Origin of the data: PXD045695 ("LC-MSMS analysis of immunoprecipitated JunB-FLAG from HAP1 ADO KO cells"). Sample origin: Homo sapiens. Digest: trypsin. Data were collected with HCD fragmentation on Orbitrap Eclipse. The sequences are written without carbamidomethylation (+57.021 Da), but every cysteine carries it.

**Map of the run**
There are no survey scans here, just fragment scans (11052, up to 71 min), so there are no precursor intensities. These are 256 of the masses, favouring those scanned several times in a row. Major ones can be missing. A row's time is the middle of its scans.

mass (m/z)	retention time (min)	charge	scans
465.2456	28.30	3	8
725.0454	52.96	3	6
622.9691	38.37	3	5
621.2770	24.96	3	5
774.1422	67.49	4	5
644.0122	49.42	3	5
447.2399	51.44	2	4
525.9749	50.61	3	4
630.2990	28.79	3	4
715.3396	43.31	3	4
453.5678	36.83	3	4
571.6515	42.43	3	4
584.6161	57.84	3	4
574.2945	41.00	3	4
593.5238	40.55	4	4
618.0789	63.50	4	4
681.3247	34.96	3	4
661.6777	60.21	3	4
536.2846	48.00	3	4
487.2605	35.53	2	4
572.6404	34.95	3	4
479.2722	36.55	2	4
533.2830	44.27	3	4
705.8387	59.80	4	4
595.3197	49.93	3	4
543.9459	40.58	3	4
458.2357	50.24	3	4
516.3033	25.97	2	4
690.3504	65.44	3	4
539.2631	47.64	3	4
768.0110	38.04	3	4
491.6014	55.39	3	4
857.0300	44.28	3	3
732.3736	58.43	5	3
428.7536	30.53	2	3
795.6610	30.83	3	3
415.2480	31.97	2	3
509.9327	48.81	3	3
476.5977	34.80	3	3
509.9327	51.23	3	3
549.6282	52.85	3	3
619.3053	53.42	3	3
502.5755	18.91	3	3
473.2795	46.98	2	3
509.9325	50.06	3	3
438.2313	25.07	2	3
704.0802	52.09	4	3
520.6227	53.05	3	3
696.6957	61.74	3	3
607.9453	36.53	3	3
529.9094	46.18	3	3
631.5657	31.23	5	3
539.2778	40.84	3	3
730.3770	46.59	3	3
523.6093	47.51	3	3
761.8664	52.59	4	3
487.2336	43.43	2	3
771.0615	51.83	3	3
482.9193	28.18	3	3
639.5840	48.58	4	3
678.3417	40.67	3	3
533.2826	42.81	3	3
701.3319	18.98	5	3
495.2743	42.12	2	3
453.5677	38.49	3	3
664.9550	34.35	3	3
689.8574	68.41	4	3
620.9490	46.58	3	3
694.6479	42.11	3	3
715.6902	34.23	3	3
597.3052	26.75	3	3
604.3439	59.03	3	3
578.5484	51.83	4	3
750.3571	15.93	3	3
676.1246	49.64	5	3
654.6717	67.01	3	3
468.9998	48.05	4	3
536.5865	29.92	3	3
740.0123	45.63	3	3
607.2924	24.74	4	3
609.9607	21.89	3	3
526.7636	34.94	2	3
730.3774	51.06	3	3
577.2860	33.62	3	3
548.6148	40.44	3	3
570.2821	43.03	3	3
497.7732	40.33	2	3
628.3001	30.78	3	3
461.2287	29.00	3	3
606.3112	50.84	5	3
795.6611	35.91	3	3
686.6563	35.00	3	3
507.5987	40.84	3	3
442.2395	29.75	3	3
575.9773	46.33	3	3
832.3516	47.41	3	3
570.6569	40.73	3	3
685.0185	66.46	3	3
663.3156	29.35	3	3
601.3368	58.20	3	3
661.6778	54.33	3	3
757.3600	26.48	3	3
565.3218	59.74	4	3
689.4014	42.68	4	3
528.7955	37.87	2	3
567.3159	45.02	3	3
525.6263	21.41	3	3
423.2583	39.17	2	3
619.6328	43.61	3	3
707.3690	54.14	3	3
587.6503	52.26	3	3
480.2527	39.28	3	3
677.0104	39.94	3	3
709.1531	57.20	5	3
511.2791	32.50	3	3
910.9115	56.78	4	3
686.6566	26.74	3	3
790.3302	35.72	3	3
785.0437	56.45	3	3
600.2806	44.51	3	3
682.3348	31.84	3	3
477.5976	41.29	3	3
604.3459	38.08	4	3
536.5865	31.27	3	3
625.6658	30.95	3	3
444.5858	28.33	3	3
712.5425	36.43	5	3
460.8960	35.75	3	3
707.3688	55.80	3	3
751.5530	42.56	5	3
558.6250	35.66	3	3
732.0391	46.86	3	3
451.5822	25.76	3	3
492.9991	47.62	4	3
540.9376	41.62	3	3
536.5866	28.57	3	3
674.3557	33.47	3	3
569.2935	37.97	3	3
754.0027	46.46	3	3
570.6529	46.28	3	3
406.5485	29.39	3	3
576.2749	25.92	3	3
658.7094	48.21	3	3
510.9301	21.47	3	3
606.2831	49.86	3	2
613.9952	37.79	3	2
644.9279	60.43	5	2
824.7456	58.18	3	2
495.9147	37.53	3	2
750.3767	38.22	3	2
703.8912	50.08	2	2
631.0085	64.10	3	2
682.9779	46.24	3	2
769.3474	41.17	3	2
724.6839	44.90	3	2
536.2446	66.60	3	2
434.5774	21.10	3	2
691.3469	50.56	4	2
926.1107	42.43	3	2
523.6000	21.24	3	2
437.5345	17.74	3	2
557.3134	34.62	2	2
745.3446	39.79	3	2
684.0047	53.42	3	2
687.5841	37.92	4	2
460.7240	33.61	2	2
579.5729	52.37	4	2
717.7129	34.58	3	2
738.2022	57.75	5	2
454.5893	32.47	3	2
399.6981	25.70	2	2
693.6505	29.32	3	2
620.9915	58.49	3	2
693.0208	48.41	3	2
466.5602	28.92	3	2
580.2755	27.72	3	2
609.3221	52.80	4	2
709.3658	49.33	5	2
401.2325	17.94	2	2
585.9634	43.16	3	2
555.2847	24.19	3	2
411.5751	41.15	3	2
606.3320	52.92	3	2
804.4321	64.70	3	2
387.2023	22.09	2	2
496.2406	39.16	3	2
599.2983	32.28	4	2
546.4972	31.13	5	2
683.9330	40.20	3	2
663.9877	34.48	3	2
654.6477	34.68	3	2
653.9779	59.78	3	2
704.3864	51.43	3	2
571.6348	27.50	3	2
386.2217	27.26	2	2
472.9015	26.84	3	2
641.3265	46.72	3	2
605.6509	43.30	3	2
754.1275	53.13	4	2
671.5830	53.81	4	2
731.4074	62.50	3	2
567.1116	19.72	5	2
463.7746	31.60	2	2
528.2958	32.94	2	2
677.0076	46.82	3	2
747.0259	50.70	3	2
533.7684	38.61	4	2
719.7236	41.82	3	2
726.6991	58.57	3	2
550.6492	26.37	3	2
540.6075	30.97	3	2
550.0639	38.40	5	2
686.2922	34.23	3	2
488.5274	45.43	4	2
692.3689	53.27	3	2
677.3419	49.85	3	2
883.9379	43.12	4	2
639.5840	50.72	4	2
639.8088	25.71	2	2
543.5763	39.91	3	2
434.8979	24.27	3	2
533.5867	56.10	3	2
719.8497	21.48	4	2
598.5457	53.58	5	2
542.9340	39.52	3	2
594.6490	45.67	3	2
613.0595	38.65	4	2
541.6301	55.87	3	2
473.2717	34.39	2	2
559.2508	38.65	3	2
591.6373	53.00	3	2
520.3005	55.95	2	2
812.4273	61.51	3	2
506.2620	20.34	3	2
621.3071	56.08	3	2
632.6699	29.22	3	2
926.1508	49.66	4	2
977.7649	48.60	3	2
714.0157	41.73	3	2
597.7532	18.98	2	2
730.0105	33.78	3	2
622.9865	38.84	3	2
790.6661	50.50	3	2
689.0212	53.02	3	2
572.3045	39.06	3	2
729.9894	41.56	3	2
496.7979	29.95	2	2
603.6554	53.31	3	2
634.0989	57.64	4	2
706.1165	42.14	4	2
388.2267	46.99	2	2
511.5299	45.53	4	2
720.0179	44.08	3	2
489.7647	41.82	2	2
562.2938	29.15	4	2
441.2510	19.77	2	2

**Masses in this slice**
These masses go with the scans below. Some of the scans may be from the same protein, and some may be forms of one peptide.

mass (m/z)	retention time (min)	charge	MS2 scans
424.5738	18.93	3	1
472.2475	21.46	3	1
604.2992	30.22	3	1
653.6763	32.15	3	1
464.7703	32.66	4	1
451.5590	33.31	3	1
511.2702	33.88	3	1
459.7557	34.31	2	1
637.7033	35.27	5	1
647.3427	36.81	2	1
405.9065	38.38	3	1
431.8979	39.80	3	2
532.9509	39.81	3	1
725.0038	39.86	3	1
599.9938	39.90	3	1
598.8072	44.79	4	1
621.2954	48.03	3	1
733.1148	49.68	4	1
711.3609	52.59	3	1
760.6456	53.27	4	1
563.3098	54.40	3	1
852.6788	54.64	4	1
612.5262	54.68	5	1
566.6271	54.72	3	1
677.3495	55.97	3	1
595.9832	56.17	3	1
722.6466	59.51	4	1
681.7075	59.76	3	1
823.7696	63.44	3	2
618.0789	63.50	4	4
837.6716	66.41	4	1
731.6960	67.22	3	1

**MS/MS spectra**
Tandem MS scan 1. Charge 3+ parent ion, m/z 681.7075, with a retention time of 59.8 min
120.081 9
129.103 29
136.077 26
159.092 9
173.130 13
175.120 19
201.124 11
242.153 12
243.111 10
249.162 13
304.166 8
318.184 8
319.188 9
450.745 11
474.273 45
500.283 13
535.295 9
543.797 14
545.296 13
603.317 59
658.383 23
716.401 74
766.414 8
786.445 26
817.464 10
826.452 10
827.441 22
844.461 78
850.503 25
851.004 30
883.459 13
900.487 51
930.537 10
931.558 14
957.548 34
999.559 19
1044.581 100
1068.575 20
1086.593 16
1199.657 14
Top candidate: KSLDTLQNVSLQLEGLER, probability 0.99
Protein: Protein Daple (CCDC88C, Q9P219)
Peak assignments: 175.120 [y1], 304.166 [y2], 474.273 [y4], 603.317 [y5], 716.401 [y6], 844.461 [y7], 957.548 [y8], 1044.581 [y9], 545.296 [b5], 658.383 [b6], 786.445 [b7], 900.487 [b8], 450.745 [b8++], 999.559 [b9], 500.283 [b9++], 1086.593 [b10], 543.797 [b10++], 826.452 [y7-H2O], 827.441 [y7-NH3], 883.459 [b8-NH3], 1068.575 [b10-H2O], 173.130 [internal SL-CO], 201.124 [internal SL], 242.153 [internal LQ], 243.111 [internal QN]

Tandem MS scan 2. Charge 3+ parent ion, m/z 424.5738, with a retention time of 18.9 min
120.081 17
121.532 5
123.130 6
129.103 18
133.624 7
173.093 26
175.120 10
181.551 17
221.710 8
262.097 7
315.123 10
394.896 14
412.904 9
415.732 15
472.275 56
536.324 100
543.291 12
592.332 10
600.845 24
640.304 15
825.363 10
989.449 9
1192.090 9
Top candidate: AEKLERELQR, probability 0.99
Protein: Protein Daple (CCDC88C, Q9P219)
Peak assignments: 175.120 [y1], 415.732 [y6++], 472.275 [y7++], 536.324 [y8++], 600.845 [y9++], 592.332 [y9-NH3++], 173.093 [a2]

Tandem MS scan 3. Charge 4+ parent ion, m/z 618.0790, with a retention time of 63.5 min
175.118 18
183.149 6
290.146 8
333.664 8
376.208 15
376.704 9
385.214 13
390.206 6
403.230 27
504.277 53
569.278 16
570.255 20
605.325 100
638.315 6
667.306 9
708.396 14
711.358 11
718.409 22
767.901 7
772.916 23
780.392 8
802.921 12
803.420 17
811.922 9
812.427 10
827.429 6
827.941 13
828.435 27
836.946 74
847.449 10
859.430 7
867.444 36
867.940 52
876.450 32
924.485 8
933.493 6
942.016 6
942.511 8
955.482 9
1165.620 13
Top candidate: QQKSDPIQEIRDLAEITTLDR, probability 0.99
Protein: Endoplasmic reticulum resident protein 44 (ERP44, Q9BS26)
Peak assignments: 175.118 [y1], 290.146 [y2], 403.230 [y3], 504.277 [y4], 605.325 [y5], 718.409 [y6], 847.449 [y7], 708.396 [y12++], 772.916 [y13++], 836.946 [y14++], 942.016 [y16++], 811.922 [b14++], 876.450 [b15++], 827.941 [y14-H2O++], 828.435 [y14-NH3++], 933.493 [y16-NH3++], 570.255 [b5-NH3], 667.306 [b6-NH3], 333.664 [b6-H2O++], 780.392 [b7-NH3], 390.206 [b7-H2O++], 711.358 [b12-NH3++], 767.901 [b13-NH3++], 802.921 [b14-H2O++], 803.420 [b14-NH3++], 867.444 [b15-H2O++], 867.940 [b15-NH3++], 924.485 [b16-NH3++], 812.427 [b14++ isotope], 942.511 [y16++ isotope]

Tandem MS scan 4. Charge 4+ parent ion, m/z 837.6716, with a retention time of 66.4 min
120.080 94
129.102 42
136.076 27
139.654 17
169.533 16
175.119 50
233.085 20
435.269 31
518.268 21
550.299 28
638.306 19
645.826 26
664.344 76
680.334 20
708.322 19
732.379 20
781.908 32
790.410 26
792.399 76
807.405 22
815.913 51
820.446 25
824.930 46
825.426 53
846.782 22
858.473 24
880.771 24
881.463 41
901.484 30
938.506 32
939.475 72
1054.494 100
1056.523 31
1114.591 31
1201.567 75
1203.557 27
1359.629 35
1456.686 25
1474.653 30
Top candidate: DKYRTEIQQQSALSLLNGTFDFQNDFLR, probability 0.90
Protein: Signal recognition particle receptor subunit alpha (SRPRA, P08240)
Peak assignments: 175.119 [y1], 435.269 [y3], 550.299 [y4], 792.399 [y6], 939.475 [y7], 1054.494 [y8], 1201.567 [y9], 1359.629 [y11], 664.344 [b5], 645.826 [b10++], 824.930 [b14++], 881.463 [b15++], 680.334 [b11-H2O++], 815.913 [b14-H2O++], 120.080 [Imm-F], 136.076 [Imm-Y], 825.426 [b14++ isotope]

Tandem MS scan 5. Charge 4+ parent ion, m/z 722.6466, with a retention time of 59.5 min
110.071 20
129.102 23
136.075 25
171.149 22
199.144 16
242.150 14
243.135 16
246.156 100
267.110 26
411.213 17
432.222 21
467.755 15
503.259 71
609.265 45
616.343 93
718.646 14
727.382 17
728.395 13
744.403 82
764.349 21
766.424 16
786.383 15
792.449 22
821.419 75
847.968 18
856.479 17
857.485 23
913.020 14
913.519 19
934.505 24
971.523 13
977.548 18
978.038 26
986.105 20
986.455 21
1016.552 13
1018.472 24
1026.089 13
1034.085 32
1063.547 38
Top candidate: HEVDQLVLELQKVKQENIQLAADAR, probability 0.99
Protein: Protein Daple (CCDC88C, Q9P219)
Peak assignments: 246.156 [y2], 432.222 [y4], 503.259 [y5], 616.343 [y6], 744.403 [y7], 857.485 [y8], 971.523 [y9], 728.395 [y13++], 792.449 [y14++], 856.479 [y15++], 913.020 [y16++], 977.548 [y17++], 1034.085 [y18++], 267.110 [b2], 609.265 [b5], 821.419 [b7], 411.213 [b7++], 934.505 [b8], 467.755 [b8++], 1063.547 [b9], 766.424 [b13++], 727.382 [y7-NH3], 847.968 [y15-NH3++], 242.150 [internal QL], 243.135 [internal LE], 110.071 [Imm-H], 913.519 [y16++ isotope]

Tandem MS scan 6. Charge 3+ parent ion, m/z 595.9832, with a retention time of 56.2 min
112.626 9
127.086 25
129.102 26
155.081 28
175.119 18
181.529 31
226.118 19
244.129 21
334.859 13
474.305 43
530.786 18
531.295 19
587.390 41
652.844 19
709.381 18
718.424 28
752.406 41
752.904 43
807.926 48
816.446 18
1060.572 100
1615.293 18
Top candidate: GPQSLDKPMNMLSVLR, probability 0.90
Protein: Zinc finger protein 536 (ZNF536, O15090)
Peak assignments: 175.119 [y1], 474.305 [y4], 587.390 [y5], 718.424 [y6], 1060.572 [y9], 530.786 [y9++], 752.406 [y13++], 816.446 [y14++], 155.081 [b2], 807.926 [y14-NH3++], 127.086 [a2], 226.118 [internal PQ], 244.129 [internal DK], 752.904 [y13++ isotope]

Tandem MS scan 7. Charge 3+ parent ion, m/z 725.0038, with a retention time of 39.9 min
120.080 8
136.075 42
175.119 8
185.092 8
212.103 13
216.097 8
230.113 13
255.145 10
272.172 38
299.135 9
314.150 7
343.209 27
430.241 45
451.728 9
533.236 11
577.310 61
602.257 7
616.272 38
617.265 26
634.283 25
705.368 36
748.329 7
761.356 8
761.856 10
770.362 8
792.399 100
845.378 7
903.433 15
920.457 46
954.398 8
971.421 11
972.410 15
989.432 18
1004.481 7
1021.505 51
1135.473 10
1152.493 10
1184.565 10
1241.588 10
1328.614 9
Top candidate: unknown

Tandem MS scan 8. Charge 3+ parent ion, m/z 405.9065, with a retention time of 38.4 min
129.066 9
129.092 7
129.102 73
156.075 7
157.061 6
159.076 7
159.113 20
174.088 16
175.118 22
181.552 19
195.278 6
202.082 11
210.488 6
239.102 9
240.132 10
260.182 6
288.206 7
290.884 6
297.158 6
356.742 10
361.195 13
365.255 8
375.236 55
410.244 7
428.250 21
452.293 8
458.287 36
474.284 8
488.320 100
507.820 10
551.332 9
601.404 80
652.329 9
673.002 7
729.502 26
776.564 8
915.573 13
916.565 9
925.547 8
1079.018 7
Top candidate: NSVGEKILSLR, probability 0.99
Protein: RISC-loading complex subunit TARBP2 (TARBP2, Q15633)
Peak assignments: 175.118 [y1], 288.206 [y2], 375.236 [y3], 488.320 [y4], 601.404 [y5], 729.502 [y6], 365.255 [y6++], 915.573 [y8], 458.287 [y8++], 507.820 [y9++], 551.332 [y10++], 202.082 [b2], 356.742 [y6-NH3++], 174.088 [a2], 428.250 [internal GEKI]

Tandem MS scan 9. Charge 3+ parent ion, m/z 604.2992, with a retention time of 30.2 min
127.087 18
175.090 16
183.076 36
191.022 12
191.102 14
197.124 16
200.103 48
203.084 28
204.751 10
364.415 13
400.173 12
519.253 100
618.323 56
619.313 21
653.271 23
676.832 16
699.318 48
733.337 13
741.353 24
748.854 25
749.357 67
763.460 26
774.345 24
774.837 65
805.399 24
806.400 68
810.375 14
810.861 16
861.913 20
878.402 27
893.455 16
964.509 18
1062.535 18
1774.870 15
Top candidate: AQLQQHNLEMVGEGTR, probability 0.90
Protein: Upstream stimulatory factor 2 (USF2, Q15853)
Peak assignments: 519.253 [y5], 618.323 [y6], 749.357 [y7], 878.402 [y8], 806.400 [y14++], 200.103 [b2], 1062.535 [b9], 676.832 [y12-H2O++], 741.353 [y13-NH3++], 861.913 [y15-NH3++], 183.076 [b2-NH3], 810.375 [b15-NH3++]

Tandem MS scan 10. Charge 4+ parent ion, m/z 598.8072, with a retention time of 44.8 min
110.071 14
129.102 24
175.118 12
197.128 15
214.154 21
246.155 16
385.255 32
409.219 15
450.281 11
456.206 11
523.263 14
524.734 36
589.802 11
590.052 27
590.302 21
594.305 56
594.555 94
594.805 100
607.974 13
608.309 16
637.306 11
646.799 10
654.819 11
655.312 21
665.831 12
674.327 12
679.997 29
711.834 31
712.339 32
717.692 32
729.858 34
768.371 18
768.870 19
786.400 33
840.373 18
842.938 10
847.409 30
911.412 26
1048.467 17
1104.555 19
Top candidate: QLISEKGTINFLHADCDKFR, probability 0.99
Protein: Endoplasmic reticulum resident protein 44 (ERP44, Q9BS26)
Peak assignments: 175.118 [y1], 450.281 [y3], 840.373 [y6], 911.412 [y7], 456.206 [y7++], 1048.467 [y8], 524.734 [y8++], 654.819 [y10++], 711.834 [y11++], 768.371 [y12++], 847.409 [y14++], 607.974 [y15+++], 679.997 [y17+++], 717.692 [y18+++], 214.154 [a2], 594.305 [precursor-H2O++++], 594.555 [precursor-NH3++++], 110.071 [Imm-H], 594.805 [precursor-NH3++++ isotope], 608.309 [y15+++ isotope], 712.339 [y11++ isotope], 768.870 [y12++ isotope]
Further peaks fit a co-eluting peptide: TGTYRQLFHPEQLITGKEDAANNYAR [z=5] - 246.155 [y2], 409.219 [y3], 523.263 [y4], 637.306 [y5], 1104.555 [b9]

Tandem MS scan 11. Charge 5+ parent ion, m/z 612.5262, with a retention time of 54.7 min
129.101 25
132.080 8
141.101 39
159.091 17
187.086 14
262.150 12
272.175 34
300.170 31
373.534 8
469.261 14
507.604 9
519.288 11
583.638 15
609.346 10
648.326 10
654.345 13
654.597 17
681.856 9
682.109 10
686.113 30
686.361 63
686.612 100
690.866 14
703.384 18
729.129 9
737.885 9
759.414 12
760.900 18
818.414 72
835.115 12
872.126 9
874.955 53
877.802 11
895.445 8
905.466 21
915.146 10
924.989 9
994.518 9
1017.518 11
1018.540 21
Top candidate: LWQQVELKDAVLDDSTAKLSAVEKESR, probability 0.99
Protein: Protein Daple (CCDC88C, Q9P219)
Peak assignments: 262.150 [y2], 519.288 [y4], 648.326 [y5], 905.466 [y8], 1018.540 [y9], 609.346 [y11++], 703.384 [y13++], 469.261 [y13+++], 760.900 [y14++], 507.604 [y14+++], 818.414 [y15++], 874.955 [y16++], 583.638 [y16+++], 1017.518 [y19++], 835.115 [y23+++], 877.802 [y24+++], 300.170 [b2], 272.175 [a2], 159.091 [Imm-W]

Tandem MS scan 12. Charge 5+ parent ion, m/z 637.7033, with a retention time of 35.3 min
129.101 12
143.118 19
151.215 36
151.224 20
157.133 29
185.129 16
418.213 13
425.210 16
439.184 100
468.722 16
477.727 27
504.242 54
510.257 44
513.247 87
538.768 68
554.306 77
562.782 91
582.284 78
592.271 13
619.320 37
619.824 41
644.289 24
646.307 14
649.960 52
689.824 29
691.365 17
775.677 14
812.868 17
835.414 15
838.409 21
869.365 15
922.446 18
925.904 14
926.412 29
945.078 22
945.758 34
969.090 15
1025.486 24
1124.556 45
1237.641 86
Top candidate: AHREMLESAVLPPEDMSQSGPSGSHPQGPR, probability 0.99
Protein: Ribosomal RNA processing protein 1 homolog B (RRP1B, Q14684)
Peak assignments: 554.306 [y5], 691.365 [y6], 835.414 [y8], 418.213 [y8++], 922.446 [y9], 510.257 [y10++], 538.768 [y11++], 582.284 [y12++], 646.307 [y13++], 689.824 [y14++], 812.868 [y16++], 925.904 [y18++], 649.960 [y19+++], 477.727 [b8++], 1025.486 [b9], 513.247 [b9++], 1124.556 [b10], 562.782 [b10++], 1237.641 [b11], 619.320 [b11++], 838.409 [b15++], 425.210 [b7-H2O++], 468.722 [b8-H2O++], 504.242 [b9-H2O++], 439.184 [internal PPED], 619.824 [b11++ isotope], 926.412 [y18++ isotope]

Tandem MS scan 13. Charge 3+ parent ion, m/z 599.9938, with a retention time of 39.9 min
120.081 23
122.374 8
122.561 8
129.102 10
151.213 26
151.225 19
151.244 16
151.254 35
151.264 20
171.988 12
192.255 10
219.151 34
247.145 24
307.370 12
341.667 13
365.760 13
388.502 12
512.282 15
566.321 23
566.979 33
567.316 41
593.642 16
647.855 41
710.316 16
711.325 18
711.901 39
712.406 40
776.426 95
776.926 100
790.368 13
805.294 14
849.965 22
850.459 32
Top candidate: VFEKYGRVGDVYIPR, probability 0.90
Protein: Serine/arginine-rich splicing factor 2 (SRSF2, Q01130) (or a close relative)
Peak assignments: 566.321 [y10++], 647.855 [y11++], 711.901 [y12++], 776.426 [y13++], 849.965 [y14++], 566.979 [y14+++], 247.145 [b2], 219.151 [a2], 120.081 [Imm-F], 567.316 [y14+++ isotope], 712.406 [y12++ isotope], 776.926 [y13++ isotope], 850.459 [y14++ isotope]

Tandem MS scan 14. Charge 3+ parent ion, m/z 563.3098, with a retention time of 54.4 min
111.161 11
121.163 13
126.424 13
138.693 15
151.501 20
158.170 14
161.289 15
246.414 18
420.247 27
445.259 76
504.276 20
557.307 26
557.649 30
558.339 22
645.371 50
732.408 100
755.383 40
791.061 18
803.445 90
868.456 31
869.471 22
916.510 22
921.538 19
Top candidate: QCLEKLLASSINGVR, probability 0.90
Protein: E3 ubiquitin-protein ligase TRIM32 (TRIM32, Q13049)
Peak assignments: 445.259 [y4], 558.339 [y5], 645.371 [y6], 732.408 [y7], 803.445 [y8], 916.510 [y9], 755.383 [b6-NH3], 868.456 [b7-NH3], 557.307 [precursor-H2O+++], 557.649 [precursor-NH3+++]

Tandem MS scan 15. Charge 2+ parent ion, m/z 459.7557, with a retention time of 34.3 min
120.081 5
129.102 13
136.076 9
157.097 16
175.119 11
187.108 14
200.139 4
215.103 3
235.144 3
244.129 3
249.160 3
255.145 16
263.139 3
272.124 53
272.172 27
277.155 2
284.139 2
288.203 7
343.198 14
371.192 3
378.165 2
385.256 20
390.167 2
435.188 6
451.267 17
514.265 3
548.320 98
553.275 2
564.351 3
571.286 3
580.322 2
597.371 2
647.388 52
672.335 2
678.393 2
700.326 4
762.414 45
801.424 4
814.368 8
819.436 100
Top candidate: VGDVYIPR, probability 0.99
Protein: Serine/arginine-rich splicing factor 2 (SRSF2, Q01130) (or a close relative)
Peak assignments: 175.119 [y1], 272.172 [y2], 385.256 [y3], 548.320 [y4], 647.388 [y5], 762.414 [y6], 819.436 [y7], 157.097 [b2], 272.124 [b3], 371.192 [b4], 255.145 [y2-NH3], 801.424 [y7-H2O], 129.102 [a2], 244.129 [a3], 343.198 [a4], 187.108 [internal DV-CO], 215.103 [internal DV], 235.144 [internal VY-CO], 249.160 [internal YI-CO], 263.139 [internal VY], 277.155 [internal YI], 378.165 [internal DVY], 435.188 [internal GDVY], 136.076 [Imm-Y]

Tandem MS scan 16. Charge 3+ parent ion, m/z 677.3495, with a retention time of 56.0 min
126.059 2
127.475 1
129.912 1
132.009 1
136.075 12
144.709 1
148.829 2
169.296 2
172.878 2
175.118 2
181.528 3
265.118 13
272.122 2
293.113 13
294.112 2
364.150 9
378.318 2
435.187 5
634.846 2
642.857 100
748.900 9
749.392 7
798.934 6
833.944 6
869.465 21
Top candidate: YEAAVPDPREPGEFALLR, probability 0.90
Protein: Beta-1,4-glucuronyltransferase 1 (B4GAT1, O43505)
Peak assignments: 175.118 [y1], 642.857 [y11++], 748.900 [y13++], 833.944 [y15++], 869.465 [y16++], 293.113 [b2], 364.150 [b3], 435.187 [b4], 265.118 [a2], 272.122 [internal EAA], 136.075 [Imm-Y]

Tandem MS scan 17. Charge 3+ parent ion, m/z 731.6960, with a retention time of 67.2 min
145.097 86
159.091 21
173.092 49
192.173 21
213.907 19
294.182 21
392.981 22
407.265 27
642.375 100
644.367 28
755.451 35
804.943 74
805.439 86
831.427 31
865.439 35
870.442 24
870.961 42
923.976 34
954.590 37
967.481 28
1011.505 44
Top candidate: TASSWEEDWFAKIPLAWR, probability 0.90
Protein: Carbohydrate sulfotransferase 12 (CHST12, Q9NRB3)
Peak assignments: 642.375 [y5], 755.451 [y6], 954.590 [y8], 644.367 [y10++], 923.976 [y14++], 967.481 [y15++], 173.092 [b2], 145.097 [a2], 159.091 [Imm-W]

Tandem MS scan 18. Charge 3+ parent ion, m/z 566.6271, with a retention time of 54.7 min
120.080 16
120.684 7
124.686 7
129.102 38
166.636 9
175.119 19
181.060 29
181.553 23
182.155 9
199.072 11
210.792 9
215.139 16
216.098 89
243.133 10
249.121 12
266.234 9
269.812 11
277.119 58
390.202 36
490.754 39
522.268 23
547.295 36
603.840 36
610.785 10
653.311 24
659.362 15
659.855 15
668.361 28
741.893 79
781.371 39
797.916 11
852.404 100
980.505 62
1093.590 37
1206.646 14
Top candidate: SQFEILKAQMFAER, probability 0.99
Protein: Probable ATP-dependent RNA helicase DDX27 (DDX27, Q96GQ7)
Peak assignments: 175.119 [y1], 522.268 [y4], 653.311 [y5], 781.371 [y6], 852.404 [y7], 980.505 [y8], 490.754 [y8++], 1093.590 [y9], 547.295 [y9++], 603.840 [y10++], 668.361 [y11++], 741.893 [y12++], 216.098 [b2], 659.362 [y11-H2O++], 659.855 [y11-NH3++], 199.072 [b2-NH3], 215.139 [internal EI-CO], 243.133 [internal EI], 277.119 [internal FE], 390.202 [internal FEI], 120.080 [Imm-F]

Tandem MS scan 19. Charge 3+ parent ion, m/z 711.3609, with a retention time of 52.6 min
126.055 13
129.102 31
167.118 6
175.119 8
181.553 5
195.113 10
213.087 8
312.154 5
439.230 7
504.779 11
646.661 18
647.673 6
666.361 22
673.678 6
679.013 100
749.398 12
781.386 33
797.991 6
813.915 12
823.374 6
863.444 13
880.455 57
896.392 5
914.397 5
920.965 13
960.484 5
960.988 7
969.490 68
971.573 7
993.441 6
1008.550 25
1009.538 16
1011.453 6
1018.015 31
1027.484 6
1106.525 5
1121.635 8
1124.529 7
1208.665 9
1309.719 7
Top candidate: PPPDVEGMTSLKVDNLTYR, probability 0.99
Protein: Serine/arginine-rich splicing factor 2 (SRSF2, Q01130)
Peak assignments: 175.119 [y1], 439.230 [y3], 666.361 [y5], 781.386 [y6], 880.455 [y7], 1008.550 [y8], 504.779 [y8++], 1121.635 [y9], 1208.665 [y10], 1309.719 [y11], 749.398 [y13++], 813.915 [y14++], 863.444 [y15++], 920.965 [y16++], 969.490 [y17++], 646.661 [y17+++], 1018.015 [y18++], 679.013 [y18+++], 195.113 [b2], 823.374 [b8], 1011.453 [b10], 1124.529 [b11], 960.484 [y17-H2O++], 960.988 [y17-NH3++], 993.441 [b10-H2O], 1106.525 [b11-H2O], 167.118 [a2], 213.087 [internal PD], 312.154 [internal PDV]

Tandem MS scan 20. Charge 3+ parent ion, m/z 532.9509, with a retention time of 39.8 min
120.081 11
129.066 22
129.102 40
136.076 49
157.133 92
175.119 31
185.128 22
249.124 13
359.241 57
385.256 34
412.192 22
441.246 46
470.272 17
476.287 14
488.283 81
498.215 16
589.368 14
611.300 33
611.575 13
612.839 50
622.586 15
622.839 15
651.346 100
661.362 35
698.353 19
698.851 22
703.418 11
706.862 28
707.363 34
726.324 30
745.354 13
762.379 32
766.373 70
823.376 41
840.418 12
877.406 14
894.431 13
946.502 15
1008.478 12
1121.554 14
Top candidate: AIKYLNQDYEALR, probability 0.99
Protein: Calpain-2 catalytic subunit (CAPN2, P17655)
Peak assignments: 175.119 [y1], 359.241 [y3], 488.283 [y4], 651.346 [y5], 766.373 [y6], 894.431 [y7], 1008.478 [y8], 1121.554 [y9], 706.862 [y11++], 185.128 [b2], 476.287 [b4], 589.368 [b5], 703.418 [b6], 946.502 [b8], 470.272 [y4-H2O], 877.406 [y7-NH3], 698.353 [y11-NH3++], 157.133 [a2], 136.076 [Imm-Y], 698.851 [y11-NH3++ isotope], 707.363 [y11++ isotope]

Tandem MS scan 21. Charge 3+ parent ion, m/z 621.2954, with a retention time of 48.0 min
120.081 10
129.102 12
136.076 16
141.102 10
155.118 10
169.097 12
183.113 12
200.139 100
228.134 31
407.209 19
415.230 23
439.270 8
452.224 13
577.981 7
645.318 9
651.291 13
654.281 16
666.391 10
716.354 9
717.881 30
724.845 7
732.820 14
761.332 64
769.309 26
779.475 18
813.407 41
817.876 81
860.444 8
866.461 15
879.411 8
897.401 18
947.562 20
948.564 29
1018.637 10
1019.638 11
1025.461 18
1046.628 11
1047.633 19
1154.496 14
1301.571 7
Top candidate: NIIGYFEQKDSDNYR, probability 0.99
Protein: Endoplasmic reticulum resident protein 44 (ERP44, Q9BS26)
Peak assignments: 452.224 [y3], 654.281 [y5], 769.309 [y6], 897.401 [y7], 1025.461 [y8], 1154.496 [y9], 1301.571 [y10], 651.291 [y10++], 732.820 [y11++], 761.332 [y12++], 817.876 [y13++], 228.134 [b2], 200.139 [a2], 120.081 [Imm-F], 136.076 [Imm-Y]

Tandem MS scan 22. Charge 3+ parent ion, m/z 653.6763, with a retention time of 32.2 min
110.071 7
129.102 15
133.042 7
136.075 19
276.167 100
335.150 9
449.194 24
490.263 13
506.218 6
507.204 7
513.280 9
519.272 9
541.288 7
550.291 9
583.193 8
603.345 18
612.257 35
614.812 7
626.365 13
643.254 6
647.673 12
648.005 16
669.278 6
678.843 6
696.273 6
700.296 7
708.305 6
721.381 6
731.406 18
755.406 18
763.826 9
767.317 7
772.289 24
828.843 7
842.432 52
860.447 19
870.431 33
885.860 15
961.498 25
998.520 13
Top candidate: VRQELEDKTEQLVDTR, probability 0.99
Protein: Protein Daple (CCDC88C, Q9P219)
Peak assignments: 276.167 [y2], 490.263 [y4], 603.345 [y5], 731.406 [y6], 860.447 [y7], 961.498 [y8], 513.280 [b4], 626.365 [b5], 755.406 [b6], 870.431 [b7], 998.520 [b8], 550.291 [b9++], 614.812 [b10++], 678.843 [b11++], 842.432 [b14++], 541.288 [b9-H2O++], 647.673 [precursor-H2O+++], 648.005 [precursor-NH3+++]

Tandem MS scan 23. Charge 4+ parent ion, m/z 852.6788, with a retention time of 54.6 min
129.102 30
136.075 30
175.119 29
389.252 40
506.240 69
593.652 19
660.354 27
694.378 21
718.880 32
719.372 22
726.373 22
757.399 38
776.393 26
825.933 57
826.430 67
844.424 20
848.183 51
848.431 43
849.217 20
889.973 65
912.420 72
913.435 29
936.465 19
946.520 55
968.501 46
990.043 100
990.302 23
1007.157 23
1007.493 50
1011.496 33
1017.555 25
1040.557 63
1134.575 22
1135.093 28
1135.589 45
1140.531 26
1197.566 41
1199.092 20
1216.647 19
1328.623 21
Top candidate: (+42.01)-SYGRPPPDVEGMTSLKVDNLTYRTSPDTLR, probability 0.99
Protein: Serine/arginine-rich splicing factor 2 (SRSF2, Q01130)
Peak assignments: 175.119 [y1], 389.252 [y3], 718.880 [y12++], 776.393 [y13++], 825.933 [y14++], 889.973 [y15++], 593.652 [y15+++], 946.520 [y16++], 990.043 [y17++], 660.354 [y17+++], 1040.557 [y18++], 1134.575 [y20++], 1199.092 [y21++], 506.240 [b4], 912.420 [b8], 1011.496 [b9], 1140.531 [b10], 1197.566 [b11], 936.465 [b25+++], 1007.157 [b27+++], 848.183 [precursor-H2O++++], 848.431 [precursor-NH3++++], 136.075 [Imm-Y], 826.430 [y14++ isotope], 1007.493 [b27+++ isotope]

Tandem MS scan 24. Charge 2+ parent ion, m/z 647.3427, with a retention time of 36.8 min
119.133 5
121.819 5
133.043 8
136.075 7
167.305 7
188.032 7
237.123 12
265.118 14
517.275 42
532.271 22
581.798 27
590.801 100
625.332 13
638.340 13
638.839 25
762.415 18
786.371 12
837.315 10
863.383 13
Top candidate: YTLLRDRDEL, probability 0.90
Protein: Endoplasmic reticulum resident protein 44 (ERP44, Q9BS26)
Peak assignments: 532.271 [y4], 265.118 [b2], 762.415 [b6], 517.275 [b8++], 581.798 [b9++], 786.371 [y6-NH3], 237.123 [a2], 638.340 [precursor-H2O++], 638.839 [precursor-NH3++], 136.075 [Imm-Y]

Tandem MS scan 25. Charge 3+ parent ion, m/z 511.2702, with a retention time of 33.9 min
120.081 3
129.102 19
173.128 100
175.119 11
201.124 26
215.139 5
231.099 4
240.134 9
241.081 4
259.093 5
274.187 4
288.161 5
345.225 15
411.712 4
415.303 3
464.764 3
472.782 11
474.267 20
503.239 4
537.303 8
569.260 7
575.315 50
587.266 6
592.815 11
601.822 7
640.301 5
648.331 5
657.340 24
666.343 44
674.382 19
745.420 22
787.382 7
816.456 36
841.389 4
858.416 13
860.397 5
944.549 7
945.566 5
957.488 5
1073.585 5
Top candidate: SLEEEKAAVTEAVR, probability 0.99
Protein: Serine--tRNA ligase, mitochondrial (SARS2, Q9NP81)
Peak assignments: 175.119 [y1], 274.187 [y2], 345.225 [y3], 474.267 [y4], 575.315 [y5], 288.161 [y5++], 674.382 [y6], 745.420 [y7], 816.456 [y8], 944.549 [y9], 472.782 [y9++], 1073.585 [y10], 537.303 [y10++], 601.822 [y11++], 666.343 [y12++], 201.124 [b2], 787.382 [b7], 858.416 [b8], 957.488 [b9], 592.815 [y11-H2O++], 657.340 [y12-H2O++], 841.389 [b8-NH3], 173.128 [a2], 231.099 [internal TE], 241.081 [internal EE-H2O], 259.093 [internal EE]

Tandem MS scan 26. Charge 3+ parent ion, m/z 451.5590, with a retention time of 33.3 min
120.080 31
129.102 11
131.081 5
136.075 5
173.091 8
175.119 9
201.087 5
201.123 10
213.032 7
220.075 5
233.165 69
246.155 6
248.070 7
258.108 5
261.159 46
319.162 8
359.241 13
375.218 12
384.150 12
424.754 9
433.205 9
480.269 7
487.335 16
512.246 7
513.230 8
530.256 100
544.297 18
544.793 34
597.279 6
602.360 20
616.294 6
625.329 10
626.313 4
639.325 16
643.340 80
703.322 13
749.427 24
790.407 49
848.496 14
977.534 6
Top candidate: SCQEVFDKLAR, probability 0.99
Protein: Beta-1,4-glucuronyltransferase 1 (B4GAT1, O43505)
Peak assignments: 175.119 [y1], 246.155 [y2], 359.241 [y3], 487.335 [y4], 602.360 [y5], 749.427 [y6], 375.218 [y6++], 848.496 [y7], 424.754 [y7++], 977.534 [y8], 248.070 [b2], 480.269 [y8-H2O++], 544.297 [y9-H2O++], 544.793 [y9-NH3++], 220.075 [a2], 120.080 [Imm-F]

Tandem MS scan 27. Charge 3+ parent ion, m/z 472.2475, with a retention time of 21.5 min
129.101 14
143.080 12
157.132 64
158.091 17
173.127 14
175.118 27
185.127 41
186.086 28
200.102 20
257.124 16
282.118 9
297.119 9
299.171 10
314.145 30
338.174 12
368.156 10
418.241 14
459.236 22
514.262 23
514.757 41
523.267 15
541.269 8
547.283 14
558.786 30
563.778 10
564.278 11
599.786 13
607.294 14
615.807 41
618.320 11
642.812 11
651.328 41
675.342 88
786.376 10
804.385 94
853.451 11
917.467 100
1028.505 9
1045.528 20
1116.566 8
Top candidate: LANAQLEGAEKDR, probability 0.99
Protein: Protein Daple (CCDC88C, Q9P219)
Peak assignments: 175.118 [y1], 418.241 [y3], 547.283 [y4], 618.320 [y5], 675.342 [y6], 338.174 [y6++], 804.385 [y7], 917.467 [y8], 459.236 [y8++], 1045.528 [y9], 523.267 [y9++], 1116.566 [y10], 558.786 [y10++], 615.807 [y11++], 651.328 [y12++], 185.127 [b2], 299.171 [b3], 158.091 [y1-NH3], 786.376 [y7-H2O], 1028.505 [y9-NH3], 514.262 [y9-H2O++], 514.757 [y9-NH3++], 607.294 [y11-NH3++], 642.812 [y12-NH3++], 157.132 [a2], 186.086 [internal AN], 200.102 [internal AQ], 257.124 [internal ANA], 314.145 [internal NAQ]

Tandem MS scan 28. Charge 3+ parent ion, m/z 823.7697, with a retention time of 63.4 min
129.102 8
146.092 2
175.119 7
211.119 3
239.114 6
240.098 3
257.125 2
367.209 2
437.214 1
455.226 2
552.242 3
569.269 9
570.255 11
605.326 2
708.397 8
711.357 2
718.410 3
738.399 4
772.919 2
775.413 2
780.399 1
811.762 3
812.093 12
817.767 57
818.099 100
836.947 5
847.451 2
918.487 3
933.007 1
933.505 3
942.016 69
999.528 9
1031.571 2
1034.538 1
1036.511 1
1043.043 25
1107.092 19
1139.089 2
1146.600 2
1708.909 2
Same neutral mass as scan 3, at another charge and at about the same time. Shared peaks include scan 3's y1, y5, y6, y7, y12++, y13++, y14++ and y16++.
Top candidate: QQKSDPIQEIRDLAEITTLDR, probability 0.99
Protein: Endoplasmic reticulum resident protein 44 (ERP44, Q9BS26)
Peak assignments: 175.119 [y1], 605.326 [y5], 718.410 [y6], 847.451 [y7], 918.487 [y8], 1031.571 [y9], 1146.600 [y10], 708.397 [y12++], 772.919 [y13++], 836.947 [y14++], 942.016 [y16++], 999.528 [y17++], 1043.043 [y18++], 1107.092 [y19++], 738.399 [y19+++], 257.125 [b2], 933.505 [y16-NH3++], 1034.538 [y18-NH3++], 239.114 [b2-H2O], 240.098 [b2-NH3], 367.209 [b3-H2O], 455.226 [b4-NH3], 569.269 [b5-H2O], 570.255 [b5-NH3], 1036.511 [b9-H2O], 711.357 [b12-NH3++], 1139.089 [b20-H2O++], 817.767 [precursor-H2O+++], 818.099 [precursor-NH3+++]

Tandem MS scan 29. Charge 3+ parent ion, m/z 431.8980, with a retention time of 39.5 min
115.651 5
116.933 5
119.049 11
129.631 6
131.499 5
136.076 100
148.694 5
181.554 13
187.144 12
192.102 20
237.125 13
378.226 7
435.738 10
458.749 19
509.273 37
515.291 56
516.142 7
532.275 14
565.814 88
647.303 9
Top candidate: YTLLRDRDEL, probability 0.99
Protein: Endoplasmic reticulum resident protein 44 (ERP44, Q9BS26)
Peak assignments: 532.275 [y4], 647.303 [y5], 458.749 [y7++], 515.291 [y8++], 565.814 [y9++], 237.125 [a2], 136.076 [Imm-Y]

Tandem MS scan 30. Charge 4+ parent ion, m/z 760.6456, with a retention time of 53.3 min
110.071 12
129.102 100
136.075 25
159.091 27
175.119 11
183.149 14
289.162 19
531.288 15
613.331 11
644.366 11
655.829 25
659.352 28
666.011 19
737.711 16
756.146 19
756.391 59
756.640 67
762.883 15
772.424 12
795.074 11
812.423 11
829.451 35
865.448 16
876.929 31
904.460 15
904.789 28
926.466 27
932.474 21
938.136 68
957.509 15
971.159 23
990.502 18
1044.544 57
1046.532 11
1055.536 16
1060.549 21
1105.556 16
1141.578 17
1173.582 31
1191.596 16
Top candidate: KVTSLETATEKVEALEHESQGLQLENR, probability 0.99
Protein: Protein Daple (CCDC88C, Q9P219)
Peak assignments: 175.119 [y1], 289.162 [y2], 531.288 [y4], 659.352 [y5], 772.424 [y6], 829.451 [y7], 957.509 [y8], 1044.544 [y9], 1173.582 [y10], 655.829 [y11++], 876.929 [y15++], 926.466 [y16++], 990.502 [y17++], 1105.556 [y19++], 1191.596 [y21++], 904.460 [y24+++], 938.136 [y25+++], 971.159 [y26+++], 1060.549 [b10], 644.366 [b12++], 666.011 [b18+++], 737.711 [b20+++], 1046.532 [y18-NH3++], 756.146 [precursor-H2O++++], 756.391 [precursor-NH3++++], 110.071 [Imm-H], 756.640 [precursor-NH3++++ isotope], 904.789 [y24+++ isotope]

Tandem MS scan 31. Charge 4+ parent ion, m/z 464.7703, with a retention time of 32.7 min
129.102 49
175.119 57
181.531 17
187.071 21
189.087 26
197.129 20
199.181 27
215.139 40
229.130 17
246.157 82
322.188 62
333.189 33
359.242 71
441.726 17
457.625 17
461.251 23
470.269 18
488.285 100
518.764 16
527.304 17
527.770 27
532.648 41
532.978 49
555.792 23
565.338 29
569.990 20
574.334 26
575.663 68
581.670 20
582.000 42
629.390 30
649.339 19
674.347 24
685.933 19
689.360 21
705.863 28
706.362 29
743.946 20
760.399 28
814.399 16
Top candidate: LEQDIKKLKADLQASR, probability 0.99
Protein: Macoilin (MACO1, Q8N5G2)
Peak assignments: 175.119 [y1], 333.189 [y3], 461.251 [y4], 574.334 [y5], 689.360 [y6], 760.399 [y7], 565.338 [y10++], 629.390 [y11++], 685.933 [y12++], 457.625 [y12+++], 581.670 [y15+++], 215.139 [a2]

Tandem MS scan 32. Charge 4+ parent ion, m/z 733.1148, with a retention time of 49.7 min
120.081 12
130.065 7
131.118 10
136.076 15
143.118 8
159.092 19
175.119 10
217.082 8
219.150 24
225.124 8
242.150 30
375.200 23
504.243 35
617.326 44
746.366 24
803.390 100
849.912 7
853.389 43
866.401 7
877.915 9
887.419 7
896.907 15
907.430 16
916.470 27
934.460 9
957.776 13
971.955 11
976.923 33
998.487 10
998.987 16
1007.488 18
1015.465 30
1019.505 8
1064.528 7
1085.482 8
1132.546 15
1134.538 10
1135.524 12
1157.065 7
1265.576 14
Top candidate: LQQSLESSSHKTQTLESELGELEAER, probability 0.90
Protein: Protein Daple (CCDC88C, Q9P219)
Peak assignments: 175.119 [y1], 375.200 [y3], 504.243 [y4], 617.326 [y5], 746.366 [y6], 803.390 [y7], 916.470 [y8], 1132.546 [y10], 242.150 [b2], 1007.488 [b18++], 1157.065 [b21++], 225.124 [b2-NH3], 934.460 [b17-NH3++], 998.487 [b18-H2O++], 998.987 [b18-NH3++], 217.082 [internal ES]

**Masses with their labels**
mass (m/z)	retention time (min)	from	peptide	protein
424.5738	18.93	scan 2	AEKLERELQR	CCDC88C
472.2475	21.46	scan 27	LANAQLEGAEKDR	CCDC88C
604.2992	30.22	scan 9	AQLQQHNLEMVGEGTR	USF2
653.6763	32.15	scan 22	VRQELEDKTEQLVDTR	CCDC88C
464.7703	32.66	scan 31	LEQDIKKLKADLQASR	MACO1
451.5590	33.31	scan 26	SCQEVFDKLAR	B4GAT1
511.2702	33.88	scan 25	SLEEEKAAVTEAVR	SARS2
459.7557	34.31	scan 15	VGDVYIPR	SRSF2 (or a close relative)
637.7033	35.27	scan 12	AHREMLESAVLPPEDMSQSGPSGSHPQGPR	RRP1B
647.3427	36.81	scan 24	YTLLRDRDEL	ERP44
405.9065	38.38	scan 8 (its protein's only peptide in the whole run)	NSVGEKILSLR	TARBP2 (rests on one peptide)
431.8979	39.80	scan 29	YTLLRDRDEL	ERP44
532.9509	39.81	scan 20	AIKYLNQDYEALR	CAPN2
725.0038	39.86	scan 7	unknown	-
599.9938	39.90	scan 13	VFEKYGRVGDVYIPR	SRSF2 (or a close relative)
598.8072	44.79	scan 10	QLISEKGTINFLHADCDKFR	ERP44
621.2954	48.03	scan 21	NIIGYFEQKDSDNYR	ERP44
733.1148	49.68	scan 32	LQQSLESSSHKTQTLESELGELEAER	CCDC88C
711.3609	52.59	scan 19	PPPDVEGMTSLKVDNLTYR	SRSF2
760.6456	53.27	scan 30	KVTSLETATEKVEALEHESQGLQLENR	CCDC88C
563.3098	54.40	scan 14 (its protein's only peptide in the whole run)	QCLEKLLASSINGVR	TRIM32 (rests on one peptide)
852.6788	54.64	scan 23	(+42.01)-SYGRPPPDVEGMTSLKVDNLTYRTSPDTLR	SRSF2
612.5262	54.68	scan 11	LWQQVELKDAVLDDSTAKLSAVEKESR	CCDC88C
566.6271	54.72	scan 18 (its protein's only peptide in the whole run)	SQFEILKAQMFAER	DDX27 (rests on one peptide)
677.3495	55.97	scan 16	YEAAVPDPREPGEFALLR	B4GAT1
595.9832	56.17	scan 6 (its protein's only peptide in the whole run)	GPQSLDKPMNMLSVLR	ZNF536 (rests on one peptide)
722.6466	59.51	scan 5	HEVDQLVLELQKVKQENIQLAADAR	CCDC88C
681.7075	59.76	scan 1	KSLDTLQNVSLQLEGLER	CCDC88C
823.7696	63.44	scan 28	QQKSDPIQEIRDLAEITTLDR	ERP44
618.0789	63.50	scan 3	QQKSDPIQEIRDLAEITTLDR	ERP44
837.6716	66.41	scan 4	DKYRTEIQQQSALSLLNGTFDFQNDFLR	SRPRA
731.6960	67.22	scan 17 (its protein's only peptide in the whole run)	TASSWEEDWFAKIPLAWR	CHST12 (rests on one peptide)

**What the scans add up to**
- Scans 1, 2, 5, 11, 22, 27, 30 and 32: 8 peptides of Protein Daple (CCDC88C, Q9P219). These scans cover residues 266-306, 630-639, 650-676, 680-697, 771-796, 808-820 and 844-870 of its 2028 residues.
- Scans 3, 10, 21, 24, 28 and 29: 4 peptides of Endoplasmic reticulum resident protein 44 (ERP44, Q9BS26). These scans cover residues 138-158, 162-176, 286-305 and 397-406 of its 406 residues.
- Scans 13, 15, 19 and 23: 4 peptides of Serine/arginine-rich splicing factor 2 (SRSF2, Q01130). These scans cover residues 2-31 and 33-47 of its 221 residues. 2 of the peptides could also come from a close relative.
- Scans 16 and 26: 2 peptides of Beta-1,4-glucuronyltransferase 1 (B4GAT1, O43505). These scans cover residues 163-191 of its 415 residues.